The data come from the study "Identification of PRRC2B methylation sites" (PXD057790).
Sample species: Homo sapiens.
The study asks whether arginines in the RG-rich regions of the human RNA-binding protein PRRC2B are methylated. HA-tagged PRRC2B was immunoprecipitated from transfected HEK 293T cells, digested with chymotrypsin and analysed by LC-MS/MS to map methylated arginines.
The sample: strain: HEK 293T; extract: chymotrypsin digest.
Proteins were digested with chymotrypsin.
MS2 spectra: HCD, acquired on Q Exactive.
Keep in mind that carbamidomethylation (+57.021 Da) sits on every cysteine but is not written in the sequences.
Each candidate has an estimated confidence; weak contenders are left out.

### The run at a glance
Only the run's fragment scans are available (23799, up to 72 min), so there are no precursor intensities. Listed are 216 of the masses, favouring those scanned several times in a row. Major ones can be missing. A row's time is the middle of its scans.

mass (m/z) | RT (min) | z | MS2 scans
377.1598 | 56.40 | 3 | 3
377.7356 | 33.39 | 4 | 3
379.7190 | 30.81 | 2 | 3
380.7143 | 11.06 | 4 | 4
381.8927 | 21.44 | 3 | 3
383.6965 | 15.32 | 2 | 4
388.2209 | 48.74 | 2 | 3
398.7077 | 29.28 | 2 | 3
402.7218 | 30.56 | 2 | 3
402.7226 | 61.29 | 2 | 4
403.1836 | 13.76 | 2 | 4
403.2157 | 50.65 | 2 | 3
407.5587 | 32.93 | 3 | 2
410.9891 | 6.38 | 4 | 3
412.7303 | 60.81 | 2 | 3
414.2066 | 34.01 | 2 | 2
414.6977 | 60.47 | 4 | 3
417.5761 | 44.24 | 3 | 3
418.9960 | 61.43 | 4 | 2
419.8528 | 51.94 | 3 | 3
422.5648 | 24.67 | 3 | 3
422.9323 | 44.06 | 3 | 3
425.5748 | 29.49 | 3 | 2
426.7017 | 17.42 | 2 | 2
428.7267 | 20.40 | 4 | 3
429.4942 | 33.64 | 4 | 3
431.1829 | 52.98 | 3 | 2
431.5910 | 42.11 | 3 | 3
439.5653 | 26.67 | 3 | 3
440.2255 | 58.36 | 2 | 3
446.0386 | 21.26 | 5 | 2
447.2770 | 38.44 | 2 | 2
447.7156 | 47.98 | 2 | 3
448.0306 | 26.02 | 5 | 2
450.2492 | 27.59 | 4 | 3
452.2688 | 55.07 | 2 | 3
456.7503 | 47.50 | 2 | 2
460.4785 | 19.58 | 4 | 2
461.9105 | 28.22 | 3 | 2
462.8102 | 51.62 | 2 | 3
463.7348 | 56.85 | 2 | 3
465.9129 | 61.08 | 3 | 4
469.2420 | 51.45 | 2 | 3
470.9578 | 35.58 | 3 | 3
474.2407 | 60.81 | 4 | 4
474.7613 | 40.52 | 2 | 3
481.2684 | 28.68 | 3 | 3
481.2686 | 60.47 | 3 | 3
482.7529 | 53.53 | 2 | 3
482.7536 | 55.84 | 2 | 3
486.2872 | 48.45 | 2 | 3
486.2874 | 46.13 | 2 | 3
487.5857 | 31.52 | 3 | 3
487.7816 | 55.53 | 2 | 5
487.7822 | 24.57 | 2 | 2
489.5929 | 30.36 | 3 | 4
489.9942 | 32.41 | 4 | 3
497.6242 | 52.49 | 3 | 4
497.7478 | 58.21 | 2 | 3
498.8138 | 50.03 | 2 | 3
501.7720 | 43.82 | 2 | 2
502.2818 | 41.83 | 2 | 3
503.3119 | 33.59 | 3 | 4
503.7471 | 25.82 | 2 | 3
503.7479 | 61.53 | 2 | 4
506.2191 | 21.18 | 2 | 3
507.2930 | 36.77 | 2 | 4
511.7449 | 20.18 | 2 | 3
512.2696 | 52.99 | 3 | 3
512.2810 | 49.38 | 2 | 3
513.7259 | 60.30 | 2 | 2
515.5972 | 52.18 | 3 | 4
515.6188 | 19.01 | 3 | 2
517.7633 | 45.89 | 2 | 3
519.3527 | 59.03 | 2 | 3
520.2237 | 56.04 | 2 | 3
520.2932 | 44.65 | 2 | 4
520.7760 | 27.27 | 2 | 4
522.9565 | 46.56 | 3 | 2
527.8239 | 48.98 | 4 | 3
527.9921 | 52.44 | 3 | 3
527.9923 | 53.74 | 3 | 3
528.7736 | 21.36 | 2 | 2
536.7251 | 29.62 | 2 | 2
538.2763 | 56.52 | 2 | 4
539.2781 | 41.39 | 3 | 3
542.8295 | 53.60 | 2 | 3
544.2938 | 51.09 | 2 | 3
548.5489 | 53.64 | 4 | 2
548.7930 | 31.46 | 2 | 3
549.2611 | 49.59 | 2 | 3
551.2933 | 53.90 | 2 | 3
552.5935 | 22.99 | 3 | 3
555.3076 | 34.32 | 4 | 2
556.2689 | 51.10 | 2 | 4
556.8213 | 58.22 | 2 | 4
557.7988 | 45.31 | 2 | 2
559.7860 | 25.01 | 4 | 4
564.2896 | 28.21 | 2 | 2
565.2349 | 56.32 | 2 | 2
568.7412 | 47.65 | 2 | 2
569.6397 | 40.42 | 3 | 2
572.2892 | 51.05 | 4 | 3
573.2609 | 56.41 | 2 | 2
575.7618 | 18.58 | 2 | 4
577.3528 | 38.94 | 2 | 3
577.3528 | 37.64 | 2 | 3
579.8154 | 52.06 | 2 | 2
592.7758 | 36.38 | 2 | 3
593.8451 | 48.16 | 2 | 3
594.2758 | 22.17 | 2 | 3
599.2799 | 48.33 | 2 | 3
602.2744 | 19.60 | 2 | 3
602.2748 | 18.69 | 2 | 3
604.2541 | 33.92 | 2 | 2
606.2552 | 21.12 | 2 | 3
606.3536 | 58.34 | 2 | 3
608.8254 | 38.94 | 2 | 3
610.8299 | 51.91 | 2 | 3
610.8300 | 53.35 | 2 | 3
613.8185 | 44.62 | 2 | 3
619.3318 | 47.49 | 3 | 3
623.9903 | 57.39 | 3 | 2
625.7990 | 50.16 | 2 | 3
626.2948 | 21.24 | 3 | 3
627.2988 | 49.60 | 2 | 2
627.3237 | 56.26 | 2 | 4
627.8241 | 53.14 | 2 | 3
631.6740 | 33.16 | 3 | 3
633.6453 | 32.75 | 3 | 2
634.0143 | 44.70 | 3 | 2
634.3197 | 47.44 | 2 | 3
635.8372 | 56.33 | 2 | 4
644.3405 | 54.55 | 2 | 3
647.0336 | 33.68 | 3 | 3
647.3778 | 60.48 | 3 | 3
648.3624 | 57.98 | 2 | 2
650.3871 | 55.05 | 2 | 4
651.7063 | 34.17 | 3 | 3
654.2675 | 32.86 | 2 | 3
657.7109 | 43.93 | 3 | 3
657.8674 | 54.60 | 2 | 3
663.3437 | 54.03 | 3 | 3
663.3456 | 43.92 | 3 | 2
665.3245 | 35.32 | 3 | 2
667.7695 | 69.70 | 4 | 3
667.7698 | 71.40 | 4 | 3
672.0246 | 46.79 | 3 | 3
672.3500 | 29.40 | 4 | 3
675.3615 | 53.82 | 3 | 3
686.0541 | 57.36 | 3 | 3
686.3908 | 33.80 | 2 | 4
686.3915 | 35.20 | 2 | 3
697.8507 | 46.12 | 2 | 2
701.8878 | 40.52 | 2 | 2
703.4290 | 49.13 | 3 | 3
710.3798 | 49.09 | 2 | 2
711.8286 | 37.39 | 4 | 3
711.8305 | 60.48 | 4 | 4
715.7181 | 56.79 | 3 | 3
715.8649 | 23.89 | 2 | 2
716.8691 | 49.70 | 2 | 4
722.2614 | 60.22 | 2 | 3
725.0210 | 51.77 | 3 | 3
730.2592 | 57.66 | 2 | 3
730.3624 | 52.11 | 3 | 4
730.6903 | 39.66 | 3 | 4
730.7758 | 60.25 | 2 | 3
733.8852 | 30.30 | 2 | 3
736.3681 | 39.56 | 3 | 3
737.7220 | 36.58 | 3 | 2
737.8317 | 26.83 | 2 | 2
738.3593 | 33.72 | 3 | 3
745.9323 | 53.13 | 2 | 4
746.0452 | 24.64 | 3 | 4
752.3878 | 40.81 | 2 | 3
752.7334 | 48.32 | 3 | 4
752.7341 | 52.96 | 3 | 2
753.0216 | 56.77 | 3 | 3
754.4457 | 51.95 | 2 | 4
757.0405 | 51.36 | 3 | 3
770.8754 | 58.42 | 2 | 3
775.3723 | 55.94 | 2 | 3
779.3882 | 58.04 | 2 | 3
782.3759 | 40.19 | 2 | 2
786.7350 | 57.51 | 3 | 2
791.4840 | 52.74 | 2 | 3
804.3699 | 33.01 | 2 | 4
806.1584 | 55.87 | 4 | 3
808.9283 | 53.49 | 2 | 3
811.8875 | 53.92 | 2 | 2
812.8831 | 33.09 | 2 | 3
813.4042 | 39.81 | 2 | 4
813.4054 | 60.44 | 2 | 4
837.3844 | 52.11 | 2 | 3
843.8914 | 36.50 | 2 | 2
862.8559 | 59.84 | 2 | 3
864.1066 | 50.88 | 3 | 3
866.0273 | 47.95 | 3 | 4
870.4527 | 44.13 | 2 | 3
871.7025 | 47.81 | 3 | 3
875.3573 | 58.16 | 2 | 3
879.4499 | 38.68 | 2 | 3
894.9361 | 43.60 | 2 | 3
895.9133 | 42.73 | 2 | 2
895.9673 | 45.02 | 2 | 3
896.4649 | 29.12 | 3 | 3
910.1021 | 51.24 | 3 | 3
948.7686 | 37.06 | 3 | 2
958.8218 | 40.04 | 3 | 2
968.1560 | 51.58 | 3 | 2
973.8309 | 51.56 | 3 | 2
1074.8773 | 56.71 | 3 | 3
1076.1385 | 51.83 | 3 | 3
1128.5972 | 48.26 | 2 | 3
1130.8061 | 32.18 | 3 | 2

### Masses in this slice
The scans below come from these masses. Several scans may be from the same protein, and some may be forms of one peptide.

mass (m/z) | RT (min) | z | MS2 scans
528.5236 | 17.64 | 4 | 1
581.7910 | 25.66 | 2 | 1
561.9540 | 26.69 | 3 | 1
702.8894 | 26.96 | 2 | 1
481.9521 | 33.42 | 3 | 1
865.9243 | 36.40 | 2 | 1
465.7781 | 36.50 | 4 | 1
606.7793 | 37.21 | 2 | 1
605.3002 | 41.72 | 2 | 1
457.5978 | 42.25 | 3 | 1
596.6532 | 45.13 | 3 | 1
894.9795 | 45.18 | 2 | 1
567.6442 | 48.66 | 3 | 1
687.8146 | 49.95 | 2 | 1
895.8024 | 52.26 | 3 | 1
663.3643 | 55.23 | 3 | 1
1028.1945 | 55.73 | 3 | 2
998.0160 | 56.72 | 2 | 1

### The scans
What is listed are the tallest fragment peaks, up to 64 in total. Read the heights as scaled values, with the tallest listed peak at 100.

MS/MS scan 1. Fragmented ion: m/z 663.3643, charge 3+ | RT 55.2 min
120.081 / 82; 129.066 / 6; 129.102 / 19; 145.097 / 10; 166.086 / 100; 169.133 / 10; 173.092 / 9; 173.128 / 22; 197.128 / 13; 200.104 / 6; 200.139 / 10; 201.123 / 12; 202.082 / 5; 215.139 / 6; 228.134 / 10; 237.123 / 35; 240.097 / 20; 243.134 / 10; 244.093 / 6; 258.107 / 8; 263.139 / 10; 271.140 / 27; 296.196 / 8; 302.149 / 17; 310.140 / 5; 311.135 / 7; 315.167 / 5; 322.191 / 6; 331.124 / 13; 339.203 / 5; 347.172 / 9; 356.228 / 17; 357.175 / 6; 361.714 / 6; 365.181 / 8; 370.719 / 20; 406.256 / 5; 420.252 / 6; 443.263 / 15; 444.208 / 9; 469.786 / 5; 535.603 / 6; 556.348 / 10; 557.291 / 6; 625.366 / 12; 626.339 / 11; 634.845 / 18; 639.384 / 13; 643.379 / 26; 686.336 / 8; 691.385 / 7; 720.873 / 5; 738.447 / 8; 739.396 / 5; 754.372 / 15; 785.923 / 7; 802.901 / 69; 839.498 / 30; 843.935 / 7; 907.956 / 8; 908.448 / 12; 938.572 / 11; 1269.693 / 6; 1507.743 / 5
Fragment assignments: y_1 +F (166.09); y_2 +A (237.12); y_3 +Q (365.18); b_2 +TV (201.12); b_4 +KN (443.26); b_5 +L (556.35); b_6 +S (643.38); b_6(2+) (322.19); b_7(2+) +P (370.72); b_8 +V (839.50); b_8(2+) (420.25); b_9 +V (938.57); b_9(2+) (469.79); b_12(2+) +SNE (634.85); b_13(2+) +L (691.39); y_3-H2O (347.17); b_6-H2O (625.37); b_7-H2O(2+) (361.71); a_2 (173.13); int. PV-CO (169.13); int. PV (197.13); int. QA (200.10); int. NL-CO (200.14); int. SN (202.08); int. EL-CO (215.14); int. NL (228.13); int. EQ-H2O (240.10); int. EL (243.13); int. NE (244.09); int. EQ (258.11); int. PVV (296.20); int. NLS (315.17); int. SNE (331.12); int. KNL (356.23); int. NEL (357.18); int. SNEL (444.21); F immonium (120.08)
Assignment: TVKNLSPVVSNELLEQAF [99%]
Source protein: Paraspeckle component 1 (PSPC1, Q8WXF1)

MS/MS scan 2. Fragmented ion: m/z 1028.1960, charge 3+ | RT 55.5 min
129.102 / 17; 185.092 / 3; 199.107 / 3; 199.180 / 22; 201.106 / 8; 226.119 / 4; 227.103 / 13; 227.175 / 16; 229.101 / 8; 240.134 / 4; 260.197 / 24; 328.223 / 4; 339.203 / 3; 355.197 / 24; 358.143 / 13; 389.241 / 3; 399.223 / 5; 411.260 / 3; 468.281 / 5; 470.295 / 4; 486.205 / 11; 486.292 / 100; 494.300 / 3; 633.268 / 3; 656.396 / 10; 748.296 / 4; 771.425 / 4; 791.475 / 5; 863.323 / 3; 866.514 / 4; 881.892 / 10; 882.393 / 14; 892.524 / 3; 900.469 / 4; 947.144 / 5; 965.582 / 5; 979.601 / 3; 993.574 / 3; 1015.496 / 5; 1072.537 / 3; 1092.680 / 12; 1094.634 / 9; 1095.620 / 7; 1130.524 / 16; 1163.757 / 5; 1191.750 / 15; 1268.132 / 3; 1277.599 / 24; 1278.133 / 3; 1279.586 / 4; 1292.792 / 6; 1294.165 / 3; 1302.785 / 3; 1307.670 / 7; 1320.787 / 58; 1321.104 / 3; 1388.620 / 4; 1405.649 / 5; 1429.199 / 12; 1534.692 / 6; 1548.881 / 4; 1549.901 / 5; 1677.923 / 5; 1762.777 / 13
Fragment assignments: y_2 +KL (260.20); y_3 +E (389.24); y_4 +P (486.29); y_6 +GL (656.40); y_7 +D (771.43); y_8 +E (900.47); y_9 +D (1015.50); y_10 +D (1130.52); y_11 +F (1277.60); y_12 +Q (1405.65); y_13 +E (1534.69); y_15 +PM (1762.78); y_15(2+) (881.89); b_2 +LL (227.18); b_3 +T (328.22); b_9 (979.60); b_10 +I (1092.68); b_11 +V (1191.75); b_12 +E (1320.79); b_14 +PM (1548.88); b_15 +E (1677.92); y_4-H2O (468.28); y_12-NH3 (1388.62); y_22-H2O(2+) (1268.13); b_4-H2O (411.26); b_12-H2O (1302.79); a_2 (199.18); a_11 (1163.76); a_12 (1292.79); int. TP (199.11); int. PM-CO (201.11); int. EP (227.10); int. PM (229.10); int. PEK (355.20); int. EPM (358.14); int. PMEQ (486.21); int. PMEQF (633.27); int. PMEQFD (748.30); y_15(2+)+i (882.39)
Assignment: LLTTTPRPVIVEPMEQFDDEDGLPEKL [99%]
Source protein: Paraspeckle component 1 (PSPC1, Q8WXF1)

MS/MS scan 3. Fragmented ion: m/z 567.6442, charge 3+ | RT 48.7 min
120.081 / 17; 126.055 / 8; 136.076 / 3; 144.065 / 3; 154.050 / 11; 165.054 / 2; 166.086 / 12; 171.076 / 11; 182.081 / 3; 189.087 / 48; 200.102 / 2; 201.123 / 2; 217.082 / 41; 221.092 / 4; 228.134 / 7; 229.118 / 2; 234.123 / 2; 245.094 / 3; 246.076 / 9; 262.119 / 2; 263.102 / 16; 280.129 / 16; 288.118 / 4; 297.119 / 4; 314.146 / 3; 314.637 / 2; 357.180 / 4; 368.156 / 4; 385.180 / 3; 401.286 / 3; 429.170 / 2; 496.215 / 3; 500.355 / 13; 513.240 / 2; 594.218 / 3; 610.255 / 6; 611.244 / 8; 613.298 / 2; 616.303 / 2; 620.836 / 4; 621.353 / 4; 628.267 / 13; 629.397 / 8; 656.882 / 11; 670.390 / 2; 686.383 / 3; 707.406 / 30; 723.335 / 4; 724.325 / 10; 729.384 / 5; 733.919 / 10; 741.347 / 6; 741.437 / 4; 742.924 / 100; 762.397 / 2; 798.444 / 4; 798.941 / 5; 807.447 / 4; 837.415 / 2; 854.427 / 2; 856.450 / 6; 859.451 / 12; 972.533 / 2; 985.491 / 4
Fragment assignments: y_3 +RIL (401.29); y_4 +V (500.36); y_5 +E (629.40); y_7 +DD (859.45); y_8 +I (972.53); y_11(2+) +ARL (656.88); y_12(2+) +T (707.41); y_13(2+) +A (742.92); y_14(2+) +E (807.45); b_2 +SE (217.08); b_3 +A (288.12); b_6 +TAR (616.30); b_7 +L (729.38); y_13-H2O(2+) (733.92); y_14-H2O(2+) (798.44); a_2 (189.09); int. ID-CO (201.12); int. ID (229.12); y_14-H2O(2+)+i (798.94)
Assignment: SEATARLIDDEVRIL [99%]
Source protein: Mitochondrial inner membrane m-AAA protease component AFG3L2 (AFG3L2, Q9Y4W6)
Apparently also in the isolation window: QANAQDIINF [z=2] - y_1 (166.09); b_2 (200.10); y_2 (280.13); b_3 (314.15); b_4 (385.18); b_5 (513.24); b_6 (628.27); b_7 (741.35)

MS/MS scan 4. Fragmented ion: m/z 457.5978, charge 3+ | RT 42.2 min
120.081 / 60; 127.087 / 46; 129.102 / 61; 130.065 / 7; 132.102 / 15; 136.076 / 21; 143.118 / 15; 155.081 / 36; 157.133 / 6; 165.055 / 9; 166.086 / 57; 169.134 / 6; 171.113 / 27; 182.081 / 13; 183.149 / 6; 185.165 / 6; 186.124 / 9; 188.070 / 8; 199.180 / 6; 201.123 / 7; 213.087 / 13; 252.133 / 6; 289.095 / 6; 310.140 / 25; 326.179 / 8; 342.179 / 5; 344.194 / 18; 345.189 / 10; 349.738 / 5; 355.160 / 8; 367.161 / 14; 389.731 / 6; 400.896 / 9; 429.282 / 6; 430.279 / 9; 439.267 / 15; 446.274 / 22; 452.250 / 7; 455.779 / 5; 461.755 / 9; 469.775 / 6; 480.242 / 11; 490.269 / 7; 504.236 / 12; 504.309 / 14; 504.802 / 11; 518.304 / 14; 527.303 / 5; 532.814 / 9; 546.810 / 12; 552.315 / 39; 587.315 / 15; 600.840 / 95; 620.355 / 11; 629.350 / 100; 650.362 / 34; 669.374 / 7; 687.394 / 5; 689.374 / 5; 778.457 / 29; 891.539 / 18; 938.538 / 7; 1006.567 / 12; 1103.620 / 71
Fragment assignments: y_1 +F (166.09); y_6 (650.36); y_8 +IK (891.54); y_8(2+) (446.27); y_9 +D (1006.57); y_10 +P (1103.62); y_10(2+) (552.32); y_11(2+) +P (600.84); y_11(3+) (400.90); y_12(2+) +G (629.35); b_2 +IG (171.11); b_5 +PPD (480.24); b_11(2+) (546.81); a_2 (143.12); a_5 (452.25); int. GP-CO (127.09); int. GP (155.08); int. KG (186.12); int. SI (201.12); int. PD (213.09); int. GPP (252.13); int. PPD (310.14); int. GPPD (367.16); F immonium (120.08)
Assignment: IGPPDIKGRASIF [99%]
Source protein: Mitochondrial inner membrane m-AAA protease component AFG3L2 (AFG3L2, Q9Y4W6)

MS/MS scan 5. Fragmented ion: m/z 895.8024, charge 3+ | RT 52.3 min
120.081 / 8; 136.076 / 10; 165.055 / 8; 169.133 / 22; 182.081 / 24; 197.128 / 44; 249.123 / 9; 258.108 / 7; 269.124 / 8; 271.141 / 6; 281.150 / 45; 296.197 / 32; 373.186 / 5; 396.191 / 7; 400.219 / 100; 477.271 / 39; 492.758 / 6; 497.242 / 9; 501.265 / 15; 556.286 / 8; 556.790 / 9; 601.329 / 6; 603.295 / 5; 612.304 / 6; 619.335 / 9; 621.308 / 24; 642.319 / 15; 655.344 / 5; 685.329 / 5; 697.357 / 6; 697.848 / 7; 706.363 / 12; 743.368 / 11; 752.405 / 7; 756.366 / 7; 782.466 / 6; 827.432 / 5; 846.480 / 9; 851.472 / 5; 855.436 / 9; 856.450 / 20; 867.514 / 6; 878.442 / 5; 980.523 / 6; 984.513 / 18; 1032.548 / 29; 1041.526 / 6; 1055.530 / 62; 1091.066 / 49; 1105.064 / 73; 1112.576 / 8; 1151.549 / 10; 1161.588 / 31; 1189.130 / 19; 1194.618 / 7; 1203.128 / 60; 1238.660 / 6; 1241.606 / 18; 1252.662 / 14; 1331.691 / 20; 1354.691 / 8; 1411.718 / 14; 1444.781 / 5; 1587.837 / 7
Fragment assignments: y_1 +Y (182.08); y_2 +V (281.15); y_4 +PV (477.27); y_7 +NRV (846.48); y_9 +GE (1032.55); y_10 +E (1161.59); y_12 +GI (1331.69); y_13 +L (1444.78); b_5 (642.32); b_6 +T (743.37); b_7 +L (856.45); b_8 +Q (984.51); b_8(2+) (492.76); b_9 +Q (1112.58); b_9(2+) (556.79); b_10 +E (1241.61); b_10(2+) (621.31); b_11 +L (1354.69); b_12 +G (1411.72); b_12(2+) (706.36); b_14(2+) +IE (827.43); b_18(2+) (1055.53); b_19(2+) +V (1105.06); b_21(2+) +PV (1203.13); b_22(2+) +V (1252.66); b_2-NH3 (269.12); b_10-H2O(2+) (612.30); b_12-H2O(2+) (697.36); b_12-NH3(2+) (697.85); b_21-NH3(2+) (1194.62); int. VP-CO (169.13); int. VP (197.13); int. QE (258.11); int. VPV (296.20); Y immonium (136.08)
Assignment: ERNLETLQQELGIEGENRVPVVY [98%]
Source protein: Mitochondrial inner membrane m-AAA protease component AFG3L2 (AFG3L2, Q9Y4W6)

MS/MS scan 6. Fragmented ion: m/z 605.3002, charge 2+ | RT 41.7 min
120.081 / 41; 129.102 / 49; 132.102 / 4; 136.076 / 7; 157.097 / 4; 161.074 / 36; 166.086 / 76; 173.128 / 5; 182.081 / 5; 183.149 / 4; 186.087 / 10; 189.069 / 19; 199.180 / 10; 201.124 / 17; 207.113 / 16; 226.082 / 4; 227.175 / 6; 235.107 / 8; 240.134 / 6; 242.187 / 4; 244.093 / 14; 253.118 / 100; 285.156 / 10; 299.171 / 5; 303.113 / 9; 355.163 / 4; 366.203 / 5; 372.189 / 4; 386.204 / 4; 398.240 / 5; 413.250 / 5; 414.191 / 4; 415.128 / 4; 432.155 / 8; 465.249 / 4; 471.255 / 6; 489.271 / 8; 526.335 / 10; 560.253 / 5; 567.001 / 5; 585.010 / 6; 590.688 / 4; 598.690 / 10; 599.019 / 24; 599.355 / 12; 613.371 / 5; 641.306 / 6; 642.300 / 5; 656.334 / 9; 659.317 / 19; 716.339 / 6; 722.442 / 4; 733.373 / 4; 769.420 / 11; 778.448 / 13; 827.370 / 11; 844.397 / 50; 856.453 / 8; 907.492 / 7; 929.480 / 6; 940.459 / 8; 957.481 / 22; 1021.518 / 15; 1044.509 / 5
Fragment assignments: y_1 +F (166.09); y_2 +S (253.12); y_3 +I (366.20); y_7 (778.45); y_8 +E (907.49); b_2 +GM (189.07); b_3 +N (303.11); b_4 +E (432.16); b_5 +K (560.25); b_6 +V (659.32); b_7 +G (716.34); b_8 +Q (844.40); b_9 +I (957.48); b_10 +S (1044.51); y_2-H2O (235.11); b_4-NH3 (415.13); b_6-H2O (641.31); b_8-NH3 (827.37); b_8-NH3(2+) (414.19); b_9-NH3 (940.46); a_2 (161.07); int. VG-CO (129.10); int. VG (157.10); int. IS-CO (173.13); int. GQ (186.09); int. IS (201.12); int. NE-H2O (226.08); int. NE (244.09); int. VGQ (285.16); int. GQI (299.17); int. NEK (372.19); int. GQIS (386.20); int. VGQI (398.24); int. KVGQ (413.25); int. NEKV (471.26); F immonium (120.08)
Assignment: GMNEKVGQISF [99%]
Source protein: Mitochondrial inner membrane m-AAA protease component AFG3L2 (AFG3L2, Q9Y4W6)

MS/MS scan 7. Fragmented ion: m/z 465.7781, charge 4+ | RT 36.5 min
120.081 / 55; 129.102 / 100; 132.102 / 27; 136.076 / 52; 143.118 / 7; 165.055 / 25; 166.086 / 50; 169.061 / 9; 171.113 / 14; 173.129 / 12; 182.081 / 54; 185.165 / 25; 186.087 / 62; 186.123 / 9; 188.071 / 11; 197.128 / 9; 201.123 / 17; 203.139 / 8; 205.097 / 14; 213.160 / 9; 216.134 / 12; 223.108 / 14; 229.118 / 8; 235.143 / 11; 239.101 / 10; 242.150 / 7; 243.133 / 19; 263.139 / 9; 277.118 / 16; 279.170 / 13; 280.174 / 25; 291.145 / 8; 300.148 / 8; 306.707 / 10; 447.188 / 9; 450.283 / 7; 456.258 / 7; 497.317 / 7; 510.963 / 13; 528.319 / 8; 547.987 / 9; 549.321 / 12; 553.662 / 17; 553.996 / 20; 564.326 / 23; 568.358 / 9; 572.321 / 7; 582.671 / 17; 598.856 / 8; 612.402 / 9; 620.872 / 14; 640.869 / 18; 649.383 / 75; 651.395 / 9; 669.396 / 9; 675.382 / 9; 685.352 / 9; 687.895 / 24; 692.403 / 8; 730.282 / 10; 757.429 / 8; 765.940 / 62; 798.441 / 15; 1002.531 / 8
Fragment assignments: y_1 +F (166.09); y_3 +KR (450.28); y_4 +N (564.33); y_11(2+) (687.90); y_13(2+) +GV (765.94); y_13(3+) (510.96); y_14(3+) +K (553.66); y_15(3+) +S (582.67); b_2 +LS (201.12); b_10(2+) (549.32); b_11(2+) +V (598.86); y_13-NH3(2+) (757.43); a_2 (173.13); F immonium (120.08); y_14(3+)+i (554.00)
Assignment: LSKGVVDRLEVVNKRF as its M+1 isotope [99%]
Source protein: Mitochondrial inner membrane m-AAA protease component AFG3L2 (AFG3L2, Q9Y4W6)

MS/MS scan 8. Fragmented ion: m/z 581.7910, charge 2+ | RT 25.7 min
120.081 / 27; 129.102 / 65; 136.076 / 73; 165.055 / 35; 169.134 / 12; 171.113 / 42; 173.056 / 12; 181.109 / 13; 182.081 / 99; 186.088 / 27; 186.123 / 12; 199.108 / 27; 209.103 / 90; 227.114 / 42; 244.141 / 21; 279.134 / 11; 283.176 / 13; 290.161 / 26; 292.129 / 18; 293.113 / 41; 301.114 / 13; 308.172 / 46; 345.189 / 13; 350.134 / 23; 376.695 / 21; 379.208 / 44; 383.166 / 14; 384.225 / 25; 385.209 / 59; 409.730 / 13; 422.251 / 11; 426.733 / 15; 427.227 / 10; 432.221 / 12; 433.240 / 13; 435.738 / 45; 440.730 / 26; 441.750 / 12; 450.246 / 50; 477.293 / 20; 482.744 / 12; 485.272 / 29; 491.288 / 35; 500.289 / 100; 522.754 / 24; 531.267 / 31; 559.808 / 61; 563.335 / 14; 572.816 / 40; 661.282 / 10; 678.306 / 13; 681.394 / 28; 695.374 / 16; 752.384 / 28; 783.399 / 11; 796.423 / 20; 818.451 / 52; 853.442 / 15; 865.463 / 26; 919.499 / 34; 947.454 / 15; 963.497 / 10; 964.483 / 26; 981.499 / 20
Fragment assignments: y_1 +Y (182.08); y_6 (678.31); y_9 +GKT (964.48); y_9(2+) (482.74); y_10(2+) +P (531.27); b_2 +TP (199.11); b_4 +GK (384.23); b_5 +T (485.27); b_7 +PV (681.39); b_8 +D (796.42); b_9 +G (853.44); b_9(2+) (427.23); b_10 +Q (981.50); y_2-H2O (292.13); y_2-NH3 (293.11); y_3-NH3 (350.13); y_6-NH3 (661.28); y_9-NH3 (947.45); y_10-NH3(2+) (522.75); b_10-H2O (963.50); a_2 (171.11); int. PGK (283.18); int. DGQ (301.11); Y immonium (136.08)
Assignment: TPGKTPVDGQY [99%]
Source protein: Mitochondrial inner membrane m-AAA protease component AFG3L2 (AFG3L2, Q9Y4W6)

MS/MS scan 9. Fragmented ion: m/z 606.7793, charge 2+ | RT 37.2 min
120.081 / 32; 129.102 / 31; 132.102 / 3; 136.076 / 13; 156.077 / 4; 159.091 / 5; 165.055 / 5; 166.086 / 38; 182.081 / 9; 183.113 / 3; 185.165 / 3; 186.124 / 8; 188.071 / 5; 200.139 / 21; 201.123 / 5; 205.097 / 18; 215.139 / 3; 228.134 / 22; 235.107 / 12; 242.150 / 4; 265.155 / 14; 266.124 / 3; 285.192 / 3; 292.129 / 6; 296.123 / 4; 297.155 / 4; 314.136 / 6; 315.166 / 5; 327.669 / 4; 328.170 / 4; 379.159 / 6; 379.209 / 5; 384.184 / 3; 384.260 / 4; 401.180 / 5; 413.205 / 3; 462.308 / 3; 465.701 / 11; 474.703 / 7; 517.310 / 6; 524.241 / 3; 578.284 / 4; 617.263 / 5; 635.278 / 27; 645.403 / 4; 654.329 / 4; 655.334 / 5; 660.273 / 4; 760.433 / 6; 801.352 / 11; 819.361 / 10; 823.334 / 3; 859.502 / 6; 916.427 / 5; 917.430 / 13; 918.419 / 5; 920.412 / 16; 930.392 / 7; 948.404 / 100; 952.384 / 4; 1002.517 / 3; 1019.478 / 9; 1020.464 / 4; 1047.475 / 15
Fragment assignments: y_1 +F (166.09); y_2 +V (265.16); y_5 +PSE (578.28); b_5 (635.28); b_7 +PS (819.36); b_8 +E (948.40); b_8(2+) (474.70); b_9 +V (1047.48); b_9(2+) (524.24); b_5-H2O (617.26); b_7-H2O (801.35); b_7-H2O(2+) (401.18); b_8-H2O (930.39); b_8-H2O(2+) (465.70); a_8 (920.41); a_9 (1019.48); int. EPS-H2O (296.12); int. EPS (314.14); int. PSEV (413.21); F immonium (120.08); Y immonium (136.08)
Assignment: ERYGEPSEVF [90%]
Source protein: Paraspeckle component 1 (PSPC1, Q8WXF1)

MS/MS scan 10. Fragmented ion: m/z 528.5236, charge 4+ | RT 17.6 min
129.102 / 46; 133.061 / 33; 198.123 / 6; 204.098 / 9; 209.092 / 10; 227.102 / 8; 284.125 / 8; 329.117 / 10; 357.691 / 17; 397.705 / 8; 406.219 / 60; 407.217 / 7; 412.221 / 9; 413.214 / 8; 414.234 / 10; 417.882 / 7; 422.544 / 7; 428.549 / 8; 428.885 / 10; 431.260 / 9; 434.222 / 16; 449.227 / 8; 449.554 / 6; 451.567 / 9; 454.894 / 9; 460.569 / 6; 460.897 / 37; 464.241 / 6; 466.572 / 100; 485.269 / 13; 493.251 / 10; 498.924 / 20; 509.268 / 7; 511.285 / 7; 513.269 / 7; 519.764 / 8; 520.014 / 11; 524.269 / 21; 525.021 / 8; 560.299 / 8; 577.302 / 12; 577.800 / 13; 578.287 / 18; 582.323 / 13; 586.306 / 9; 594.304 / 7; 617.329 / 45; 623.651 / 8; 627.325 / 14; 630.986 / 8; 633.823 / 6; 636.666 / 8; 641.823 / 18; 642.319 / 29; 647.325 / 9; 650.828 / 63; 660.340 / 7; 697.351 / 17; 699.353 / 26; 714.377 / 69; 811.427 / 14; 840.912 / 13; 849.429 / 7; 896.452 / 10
Fragment assignments: y_1 +N (133.06); y_2 +A (204.10); y_4 +KV (431.26); y_5 +E (560.30); y_6 +G (617.33); y_7 +P (714.38); y_7(2+) (357.69); y_8 +P (811.43); y_8(2+) (406.22); y_16(3+) (623.65); b_9(2+) (586.31); b_10(2+) +E (650.83); b_10(3+) (434.22); b_11(2+) +P (699.35); b_11(3+) (466.57); b_12(3+) +P (498.92); b_14(2+) +GE (840.91); b_16(3+) +KV (636.67); b_17(3+) +A (660.34); y_4-NH3 (414.23); y_7-NH3 (697.35); y_8-NH3(2+) (397.71); b_7-H2O (896.45); b_7-NH3(2+) (449.23); b_8-NH3(2+) (513.27); b_9-H2O(2+) (577.30); b_9-NH3(2+) (577.80); b_10-H2O(2+) (641.82); b_10-NH3(2+) (642.32); prec-NH3(4+) (524.27); int. EP-H2O (209.09); int. EP (227.10); int. PGE (284.13); int. PGEK (412.22); int. PPGEK (509.27); int. PGEKV (511.29); int. PGEKVA (582.32)
Assignment: NKEREKEKEEPPGEKVAN [98%]
Source protein: Mitochondrial inner membrane m-AAA protease component AFG3L2 (AFG3L2, Q9Y4W6)

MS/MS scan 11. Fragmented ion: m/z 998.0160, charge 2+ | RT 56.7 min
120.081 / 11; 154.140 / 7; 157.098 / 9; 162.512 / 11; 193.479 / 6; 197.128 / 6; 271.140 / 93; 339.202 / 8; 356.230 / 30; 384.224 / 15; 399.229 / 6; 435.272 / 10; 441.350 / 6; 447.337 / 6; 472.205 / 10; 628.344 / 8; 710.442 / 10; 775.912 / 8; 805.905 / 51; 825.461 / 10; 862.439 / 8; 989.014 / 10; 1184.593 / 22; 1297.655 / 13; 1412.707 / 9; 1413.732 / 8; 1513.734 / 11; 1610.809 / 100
Fragment assignments: y_3 +RLF (435.27); y_5 +FK (710.44); y_6 +D (825.46); y_9 +TEE (1184.59); y_11 +DI (1412.71); y_12 +T (1513.73); y_13 +P (1610.81); y_13(2+) (805.91); y_14(2+) +L (862.44); b_2 +VG (157.10); b_3 +N (271.14); b_4 +L (384.22); a_4 (356.23); prec-NH3(2+) (989.01); F immonium (120.08)
Assignment: VGNLPTDITEEDFKRLF as its M+1 isotope [99%]
Source protein: Paraspeckle component 1 (PSPC1, Q8WXF1)

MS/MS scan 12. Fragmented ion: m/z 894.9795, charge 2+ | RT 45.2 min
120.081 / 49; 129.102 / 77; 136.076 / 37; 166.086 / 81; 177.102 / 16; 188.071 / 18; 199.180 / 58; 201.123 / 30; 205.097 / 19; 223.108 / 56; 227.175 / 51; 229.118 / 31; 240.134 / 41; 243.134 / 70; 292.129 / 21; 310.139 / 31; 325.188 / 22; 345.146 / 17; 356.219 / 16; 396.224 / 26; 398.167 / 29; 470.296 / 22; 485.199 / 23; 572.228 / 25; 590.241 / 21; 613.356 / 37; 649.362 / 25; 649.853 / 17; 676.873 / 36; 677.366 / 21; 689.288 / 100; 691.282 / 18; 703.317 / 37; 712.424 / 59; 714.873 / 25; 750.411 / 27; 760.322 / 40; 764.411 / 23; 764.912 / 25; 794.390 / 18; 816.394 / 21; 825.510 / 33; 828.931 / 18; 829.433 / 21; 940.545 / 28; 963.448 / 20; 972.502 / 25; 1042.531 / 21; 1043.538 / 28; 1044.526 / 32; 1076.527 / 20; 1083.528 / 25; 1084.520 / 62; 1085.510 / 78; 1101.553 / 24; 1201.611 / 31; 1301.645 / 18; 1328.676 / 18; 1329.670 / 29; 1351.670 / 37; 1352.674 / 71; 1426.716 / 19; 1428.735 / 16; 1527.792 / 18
Fragment assignments: y_8 (963.45); y_9 +L (1076.53); b_2 +LL (227.18); b_3 +E (356.22); b_5 +KE (613.36); b_6 +V (712.42); b_7 +L (825.51); b_8 +D (940.55); b_11(2+) +KND (649.36); b_12 +M (1428.74); b_12(2+) (714.87); b_13 +V (1527.79); b_13(2+) (764.41); b_14(2+) +E (828.93); y_2-H2O (243.13); y_14-NH3(2+) (829.43); a_2 (199.18); int. KEVL (470.30); b_13(2+)+i (764.91)
Assignment: LLEKEVLDKNDMVEL as its M+1 isotope [99%]
Source protein: Mitochondrial inner membrane m-AAA protease component AFG3L2 (AFG3L2, Q9Y4W6)

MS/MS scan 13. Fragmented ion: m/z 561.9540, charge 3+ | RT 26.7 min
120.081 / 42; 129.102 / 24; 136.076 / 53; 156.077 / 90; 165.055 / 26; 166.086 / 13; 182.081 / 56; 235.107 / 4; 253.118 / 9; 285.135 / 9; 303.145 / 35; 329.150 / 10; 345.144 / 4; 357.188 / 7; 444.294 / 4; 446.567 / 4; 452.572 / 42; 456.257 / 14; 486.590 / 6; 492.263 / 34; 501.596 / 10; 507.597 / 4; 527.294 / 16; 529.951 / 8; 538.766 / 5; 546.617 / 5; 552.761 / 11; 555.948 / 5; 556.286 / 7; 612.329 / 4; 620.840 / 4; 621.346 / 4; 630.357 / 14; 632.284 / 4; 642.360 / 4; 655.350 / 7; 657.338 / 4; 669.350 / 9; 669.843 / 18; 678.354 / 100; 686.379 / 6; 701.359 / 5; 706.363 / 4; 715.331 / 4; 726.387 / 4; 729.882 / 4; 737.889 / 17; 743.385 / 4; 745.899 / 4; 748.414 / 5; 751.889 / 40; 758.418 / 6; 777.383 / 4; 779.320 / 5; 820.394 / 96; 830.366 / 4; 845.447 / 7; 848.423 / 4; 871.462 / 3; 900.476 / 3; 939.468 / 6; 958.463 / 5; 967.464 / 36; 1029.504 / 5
Fragment assignments: y_1 +Y (182.08); y_2 +F (329.15); y_6 (830.37); y_7 +K (958.46); y_8 +A (1029.50); b_3 +RAE (357.19); b_4 +V (456.26); b_5 +A (527.29); b_6 +Q (655.35); b_7 +A (726.39); b_11(2+) (620.84); b_12(2+) +D (678.35); b_13(2+) +F (751.89); b_11-NH3(2+) (612.33); b_12-H2O(2+) (669.35); b_12-NH3(2+) (669.84); prec-H2O(3+) (555.95); F immonium (120.08); Y immonium (136.08); prec-H2O(3+)+i (556.29); b_11(2+)+i (621.35)
Assignment: RAEVAQAKRETDFY [99%]
Source protein: Activator of basal transcription 1 (ABT1, Q9ULW3)

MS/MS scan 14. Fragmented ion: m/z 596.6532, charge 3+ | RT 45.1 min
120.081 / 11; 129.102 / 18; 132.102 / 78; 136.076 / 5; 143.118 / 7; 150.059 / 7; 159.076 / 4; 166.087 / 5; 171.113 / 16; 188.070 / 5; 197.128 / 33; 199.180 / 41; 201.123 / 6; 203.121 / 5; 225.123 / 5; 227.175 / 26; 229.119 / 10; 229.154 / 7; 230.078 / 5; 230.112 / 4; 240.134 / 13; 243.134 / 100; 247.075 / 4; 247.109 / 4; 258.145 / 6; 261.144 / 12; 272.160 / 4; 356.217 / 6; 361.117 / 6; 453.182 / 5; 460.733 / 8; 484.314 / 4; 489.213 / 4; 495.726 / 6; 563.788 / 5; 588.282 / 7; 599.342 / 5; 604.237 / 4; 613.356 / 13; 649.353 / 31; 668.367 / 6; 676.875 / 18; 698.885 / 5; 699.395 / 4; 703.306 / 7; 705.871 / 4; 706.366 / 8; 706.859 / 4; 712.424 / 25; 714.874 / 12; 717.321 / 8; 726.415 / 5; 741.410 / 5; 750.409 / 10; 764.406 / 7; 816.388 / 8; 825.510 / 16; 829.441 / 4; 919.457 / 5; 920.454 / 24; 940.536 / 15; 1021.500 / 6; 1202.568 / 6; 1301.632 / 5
Fragment assignments: y_1 +L (132.10); y_2 +E (261.14); b_2 +LL (227.18); b_3 +E (356.22); b_4 +K (484.31); b_5 +E (613.36); b_6 +V (712.42); b_7 +L (825.51); b_8 +D (940.54); b_11(2+) +KND (649.35); b_12(2+) +M (714.87); b_13(2+) +V (764.41); y_2-H2O (243.13); b_12-H2O(2+) (705.87); b_12-NH3(2+) (706.37); a_2 (199.18); int. EV-CO (201.12); int. EV (229.12); int. ND (230.08); int. EK-H2O (240.13); int. DM (247.08); int. EK (258.15); int. NDM (361.12); int. KNDM (489.21)
Assignment: LLEKEVLDKNDMVEL [99%]
Source protein: Mitochondrial inner membrane m-AAA protease component AFG3L2 (AFG3L2, Q9Y4W6)

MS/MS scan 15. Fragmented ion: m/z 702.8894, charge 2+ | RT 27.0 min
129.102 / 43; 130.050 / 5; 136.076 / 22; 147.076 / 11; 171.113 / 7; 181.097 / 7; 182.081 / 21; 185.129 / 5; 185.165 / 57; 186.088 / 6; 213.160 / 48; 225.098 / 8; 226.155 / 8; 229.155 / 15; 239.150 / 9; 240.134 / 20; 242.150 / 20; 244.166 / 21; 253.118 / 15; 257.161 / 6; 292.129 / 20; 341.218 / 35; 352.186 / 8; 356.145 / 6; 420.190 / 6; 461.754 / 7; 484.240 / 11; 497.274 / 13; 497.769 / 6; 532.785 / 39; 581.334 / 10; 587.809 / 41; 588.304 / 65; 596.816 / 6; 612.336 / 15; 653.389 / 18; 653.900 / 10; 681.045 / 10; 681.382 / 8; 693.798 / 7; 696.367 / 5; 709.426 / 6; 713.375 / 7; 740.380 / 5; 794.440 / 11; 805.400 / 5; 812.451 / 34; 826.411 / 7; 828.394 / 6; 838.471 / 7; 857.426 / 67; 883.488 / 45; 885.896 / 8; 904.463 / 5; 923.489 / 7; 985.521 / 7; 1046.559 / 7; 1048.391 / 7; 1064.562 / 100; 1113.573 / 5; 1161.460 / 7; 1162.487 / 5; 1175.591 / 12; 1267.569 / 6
Fragment assignments: y_1 +Y (182.08); y_2 +A (253.12); y_3 +V (352.19); y_5 +KT (581.33); y_6 +K (709.43); y_7 +E (838.47); y_9 +PE (1064.56); y_9(2+) (532.79); y_10(2+) +Q (596.82); b_2 +VL (213.16); b_3 +Q (341.22); y_9-H2O (1046.56); y_10-NH3 (1175.59); y_10-H2O(2+) (587.81); y_10-NH3(2+) (588.30); a_2 (185.17); int. VA (171.11); int. LQ (242.15); int. PEE (356.15); int. PEEK (484.24); int. PEEKK (612.34); Y immonium (136.08)
Assignment: VLQPEEKKTVAY [99%]
Source protein: Mitochondrial inner membrane m-AAA protease component AFG3L2 (AFG3L2, Q9Y4W6)

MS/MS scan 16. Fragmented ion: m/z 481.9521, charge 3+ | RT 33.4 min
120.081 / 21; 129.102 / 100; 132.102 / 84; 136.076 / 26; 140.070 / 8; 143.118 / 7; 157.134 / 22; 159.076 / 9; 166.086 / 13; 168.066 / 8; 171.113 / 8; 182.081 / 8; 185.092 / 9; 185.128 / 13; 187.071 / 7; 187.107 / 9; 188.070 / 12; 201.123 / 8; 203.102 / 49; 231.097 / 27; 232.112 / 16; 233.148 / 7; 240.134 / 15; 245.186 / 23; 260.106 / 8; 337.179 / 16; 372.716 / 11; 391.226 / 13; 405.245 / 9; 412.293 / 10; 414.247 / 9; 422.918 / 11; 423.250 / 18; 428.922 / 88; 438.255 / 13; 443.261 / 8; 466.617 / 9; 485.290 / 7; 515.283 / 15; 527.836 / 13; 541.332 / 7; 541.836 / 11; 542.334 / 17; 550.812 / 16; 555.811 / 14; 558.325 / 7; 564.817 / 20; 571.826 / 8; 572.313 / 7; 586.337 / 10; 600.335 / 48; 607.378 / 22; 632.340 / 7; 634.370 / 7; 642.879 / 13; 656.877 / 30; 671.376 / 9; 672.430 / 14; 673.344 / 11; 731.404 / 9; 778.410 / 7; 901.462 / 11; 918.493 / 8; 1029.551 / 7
Fragment assignments: y_1 +L (132.10); y_2 +L (245.19); y_6 (672.43); y_11(2+) (607.38); b_2 +TE (231.10); b_5 +KKA (558.33); b_6 +D (673.34); b_6(2+) (337.18); b_8 +VE (901.46); b_9 +K (1029.55); b_9(2+) (515.28); b_10(2+) +V (564.82); b_11(2+) +A (600.34); b_12(2+) +L (656.88); b_10-H2O(2+) (555.81); a_2 (203.10); int. KVAL (412.29); int. KKAD (443.26)
Assignment: TEKKADVEKVALL [99%]
Source protein: Mitochondrial inner membrane m-AAA protease component AFG3L2 (AFG3L2, Q9Y4W6)

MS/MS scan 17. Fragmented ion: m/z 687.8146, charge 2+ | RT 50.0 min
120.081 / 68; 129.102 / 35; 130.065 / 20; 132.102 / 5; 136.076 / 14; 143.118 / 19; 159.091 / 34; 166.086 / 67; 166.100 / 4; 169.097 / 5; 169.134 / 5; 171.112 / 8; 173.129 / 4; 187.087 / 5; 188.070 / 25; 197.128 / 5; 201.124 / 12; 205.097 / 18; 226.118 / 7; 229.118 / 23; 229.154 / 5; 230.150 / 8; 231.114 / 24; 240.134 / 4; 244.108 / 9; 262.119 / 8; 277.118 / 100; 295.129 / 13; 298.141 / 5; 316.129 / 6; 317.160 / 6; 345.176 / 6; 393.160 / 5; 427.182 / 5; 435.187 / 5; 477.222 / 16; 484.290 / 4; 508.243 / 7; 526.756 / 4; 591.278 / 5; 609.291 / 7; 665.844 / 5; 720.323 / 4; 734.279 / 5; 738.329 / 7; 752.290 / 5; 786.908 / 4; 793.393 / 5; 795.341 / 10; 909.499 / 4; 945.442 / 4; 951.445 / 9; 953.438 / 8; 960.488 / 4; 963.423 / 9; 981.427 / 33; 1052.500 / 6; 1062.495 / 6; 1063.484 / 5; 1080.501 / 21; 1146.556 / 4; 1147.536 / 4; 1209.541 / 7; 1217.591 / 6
Fragment assignments: y_1 +F (166.09); y_2 +E (295.13); b_2 +TK (230.15); b_3 +D (345.18); b_4 +Y (508.24); b_5 +T (609.29); b_6 +E (738.33); b_8 +GW (981.43); b_9 +V (1080.50); b_10 +E (1209.54); y_2-H2O (277.12); b_5-H2O (591.28); b_6-H2O (720.32); b_8-H2O (963.42); b_9-H2O (1062.50); b_9-NH3 (1063.48); a_8 (953.44); a_9 (1052.50); int. VE-CO (201.12); int. VE (229.12); int. GW (244.11); F immonium (120.08); Y immonium (136.08); W immonium (159.09)
Assignment: TKDYTEGWVEF [99%]
Source protein: Activator of basal transcription 1 (ABT1, Q9ULW3)

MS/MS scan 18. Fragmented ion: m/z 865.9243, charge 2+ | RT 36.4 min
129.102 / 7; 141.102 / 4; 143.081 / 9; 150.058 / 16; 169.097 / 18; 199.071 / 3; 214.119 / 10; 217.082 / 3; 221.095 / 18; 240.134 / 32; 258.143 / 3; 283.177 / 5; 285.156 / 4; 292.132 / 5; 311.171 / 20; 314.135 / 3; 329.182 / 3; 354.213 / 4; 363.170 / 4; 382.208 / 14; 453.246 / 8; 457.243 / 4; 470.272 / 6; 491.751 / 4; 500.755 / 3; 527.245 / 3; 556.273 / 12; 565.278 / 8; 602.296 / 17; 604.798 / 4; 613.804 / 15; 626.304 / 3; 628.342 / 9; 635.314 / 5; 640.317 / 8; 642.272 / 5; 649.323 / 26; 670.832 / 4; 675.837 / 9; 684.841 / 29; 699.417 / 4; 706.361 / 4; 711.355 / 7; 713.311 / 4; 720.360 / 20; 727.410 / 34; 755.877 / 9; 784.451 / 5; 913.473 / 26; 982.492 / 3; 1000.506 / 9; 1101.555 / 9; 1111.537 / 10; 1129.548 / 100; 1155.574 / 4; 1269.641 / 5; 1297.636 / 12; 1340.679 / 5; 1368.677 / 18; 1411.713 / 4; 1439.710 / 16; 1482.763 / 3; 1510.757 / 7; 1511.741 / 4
Fragment assignments: y_1 +M (150.06); y_2 +A (221.10); y_3 +A (292.13); y_4 +A (363.17); y_7 +PAA (602.30); b_4 (470.27); b_6 +SA (628.34); b_7 +V (727.41); b_9 +GE (913.47); b_9(2+) (457.24); b_10 +S (1000.51); b_10(2+) (500.76); b_11 +E (1129.55); b_11(2+) (565.28); b_12(2+) +P (613.80); b_13 +A (1297.64); b_13(2+) (649.32); b_14 +A (1368.68); b_14(2+) (684.84); b_15 +A (1439.71); b_15(2+) (720.36); b_16 +A (1510.76); b_16(2+) (755.88); b_4-NH3 (453.25); b_10-H2O (982.49); b_10-H2O(2+) (491.75); b_11-H2O (1111.54); b_11-H2O(2+) (556.27); b_12-H2O(2+) (604.80); b_13-H2O(2+) (640.32); b_14-H2O(2+) (675.84); b_15-H2O(2+) (711.36); a_7 (699.42); a_11 (1101.56); a_13 (1269.64); a_14 (1340.68); a_15 (1411.71); a_16 (1482.76); int. PA-CO (141.10); int. AA (143.08); int. PA (169.10); int. ES-H2O (199.07); int. AAA (214.12); int. ES (217.08); int. PAA (240.13); int. SAV (258.14); int. AAAA (285.16); int. PAAA (311.17); int. SEP (314.14); int. PAAAA (382.21)
Assignment: RALESAVGESEPAAAAAM [99%]
Source protein: Paraspeckle component 1 (PSPC1, Q8WXF1)

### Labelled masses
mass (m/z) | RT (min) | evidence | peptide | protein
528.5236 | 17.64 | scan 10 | NKEREKEKEEPPGEKVAN | AFG3L2
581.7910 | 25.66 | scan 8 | TPGKTPVDGQY | AFG3L2
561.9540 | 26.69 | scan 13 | RAEVAQAKRETDFY | ABT1
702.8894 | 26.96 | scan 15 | VLQPEEKKTVAY | AFG3L2
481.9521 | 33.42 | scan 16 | TEKKADVEKVALL | AFG3L2
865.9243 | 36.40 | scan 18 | RALESAVGESEPAAAAAM | PSPC1
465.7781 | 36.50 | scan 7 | LSKGVVDRLEVVNKRF as its M+1 isotope | AFG3L2
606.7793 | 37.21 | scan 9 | ERYGEPSEVF | PSPC1
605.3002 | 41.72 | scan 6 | GMNEKVGQISF | AFG3L2
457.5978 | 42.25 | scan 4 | IGPPDIKGRASIF | AFG3L2
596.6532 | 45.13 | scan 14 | LLEKEVLDKNDMVEL | AFG3L2
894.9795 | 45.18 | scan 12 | LLEKEVLDKNDMVEL as its M+1 isotope | AFG3L2
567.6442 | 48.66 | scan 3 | SEATARLIDDEVRIL | AFG3L2
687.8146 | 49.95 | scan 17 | TKDYTEGWVEF | ABT1
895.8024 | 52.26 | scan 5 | ERNLETLQQELGIEGENRVPVVY | AFG3L2
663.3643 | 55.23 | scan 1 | TVKNLSPVVSNELLEQAF | PSPC1
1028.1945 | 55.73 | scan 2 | LLTTTPRPVIVEPMEQFDDEDGLPEKL | PSPC1
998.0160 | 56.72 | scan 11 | VGNLPTDITEEDFKRLF as its M+1 isotope | PSPC1

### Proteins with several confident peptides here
- Scans 1, 2, 9, 11 and 18: 5 peptides of Paraspeckle component 1 (PSPC1, Q8WXF1). These scans cover residues 20-37, 86-112, 159-176 and 222-248 of its 523 residues.
- Scans 3, 4, 5, 6, 7, 8, 10, 12, 14, 15 and 16: 10 peptides of Mitochondrial inner membrane m-AAA protease component AFG3L2 (AFG3L2, Q9Y4W6). These scans cover residues 180-195, 201-211, 223-245, 475-487, 562-573, 665-675, 690-704, 717-744 and 780-797 of its 797 residues.
- Scans 13 and 17: 2 peptides of Activator of basal transcription 1 (ABT1, Q9ULW3). These scans cover residues 102-112 and 172-185 of its 272 residues.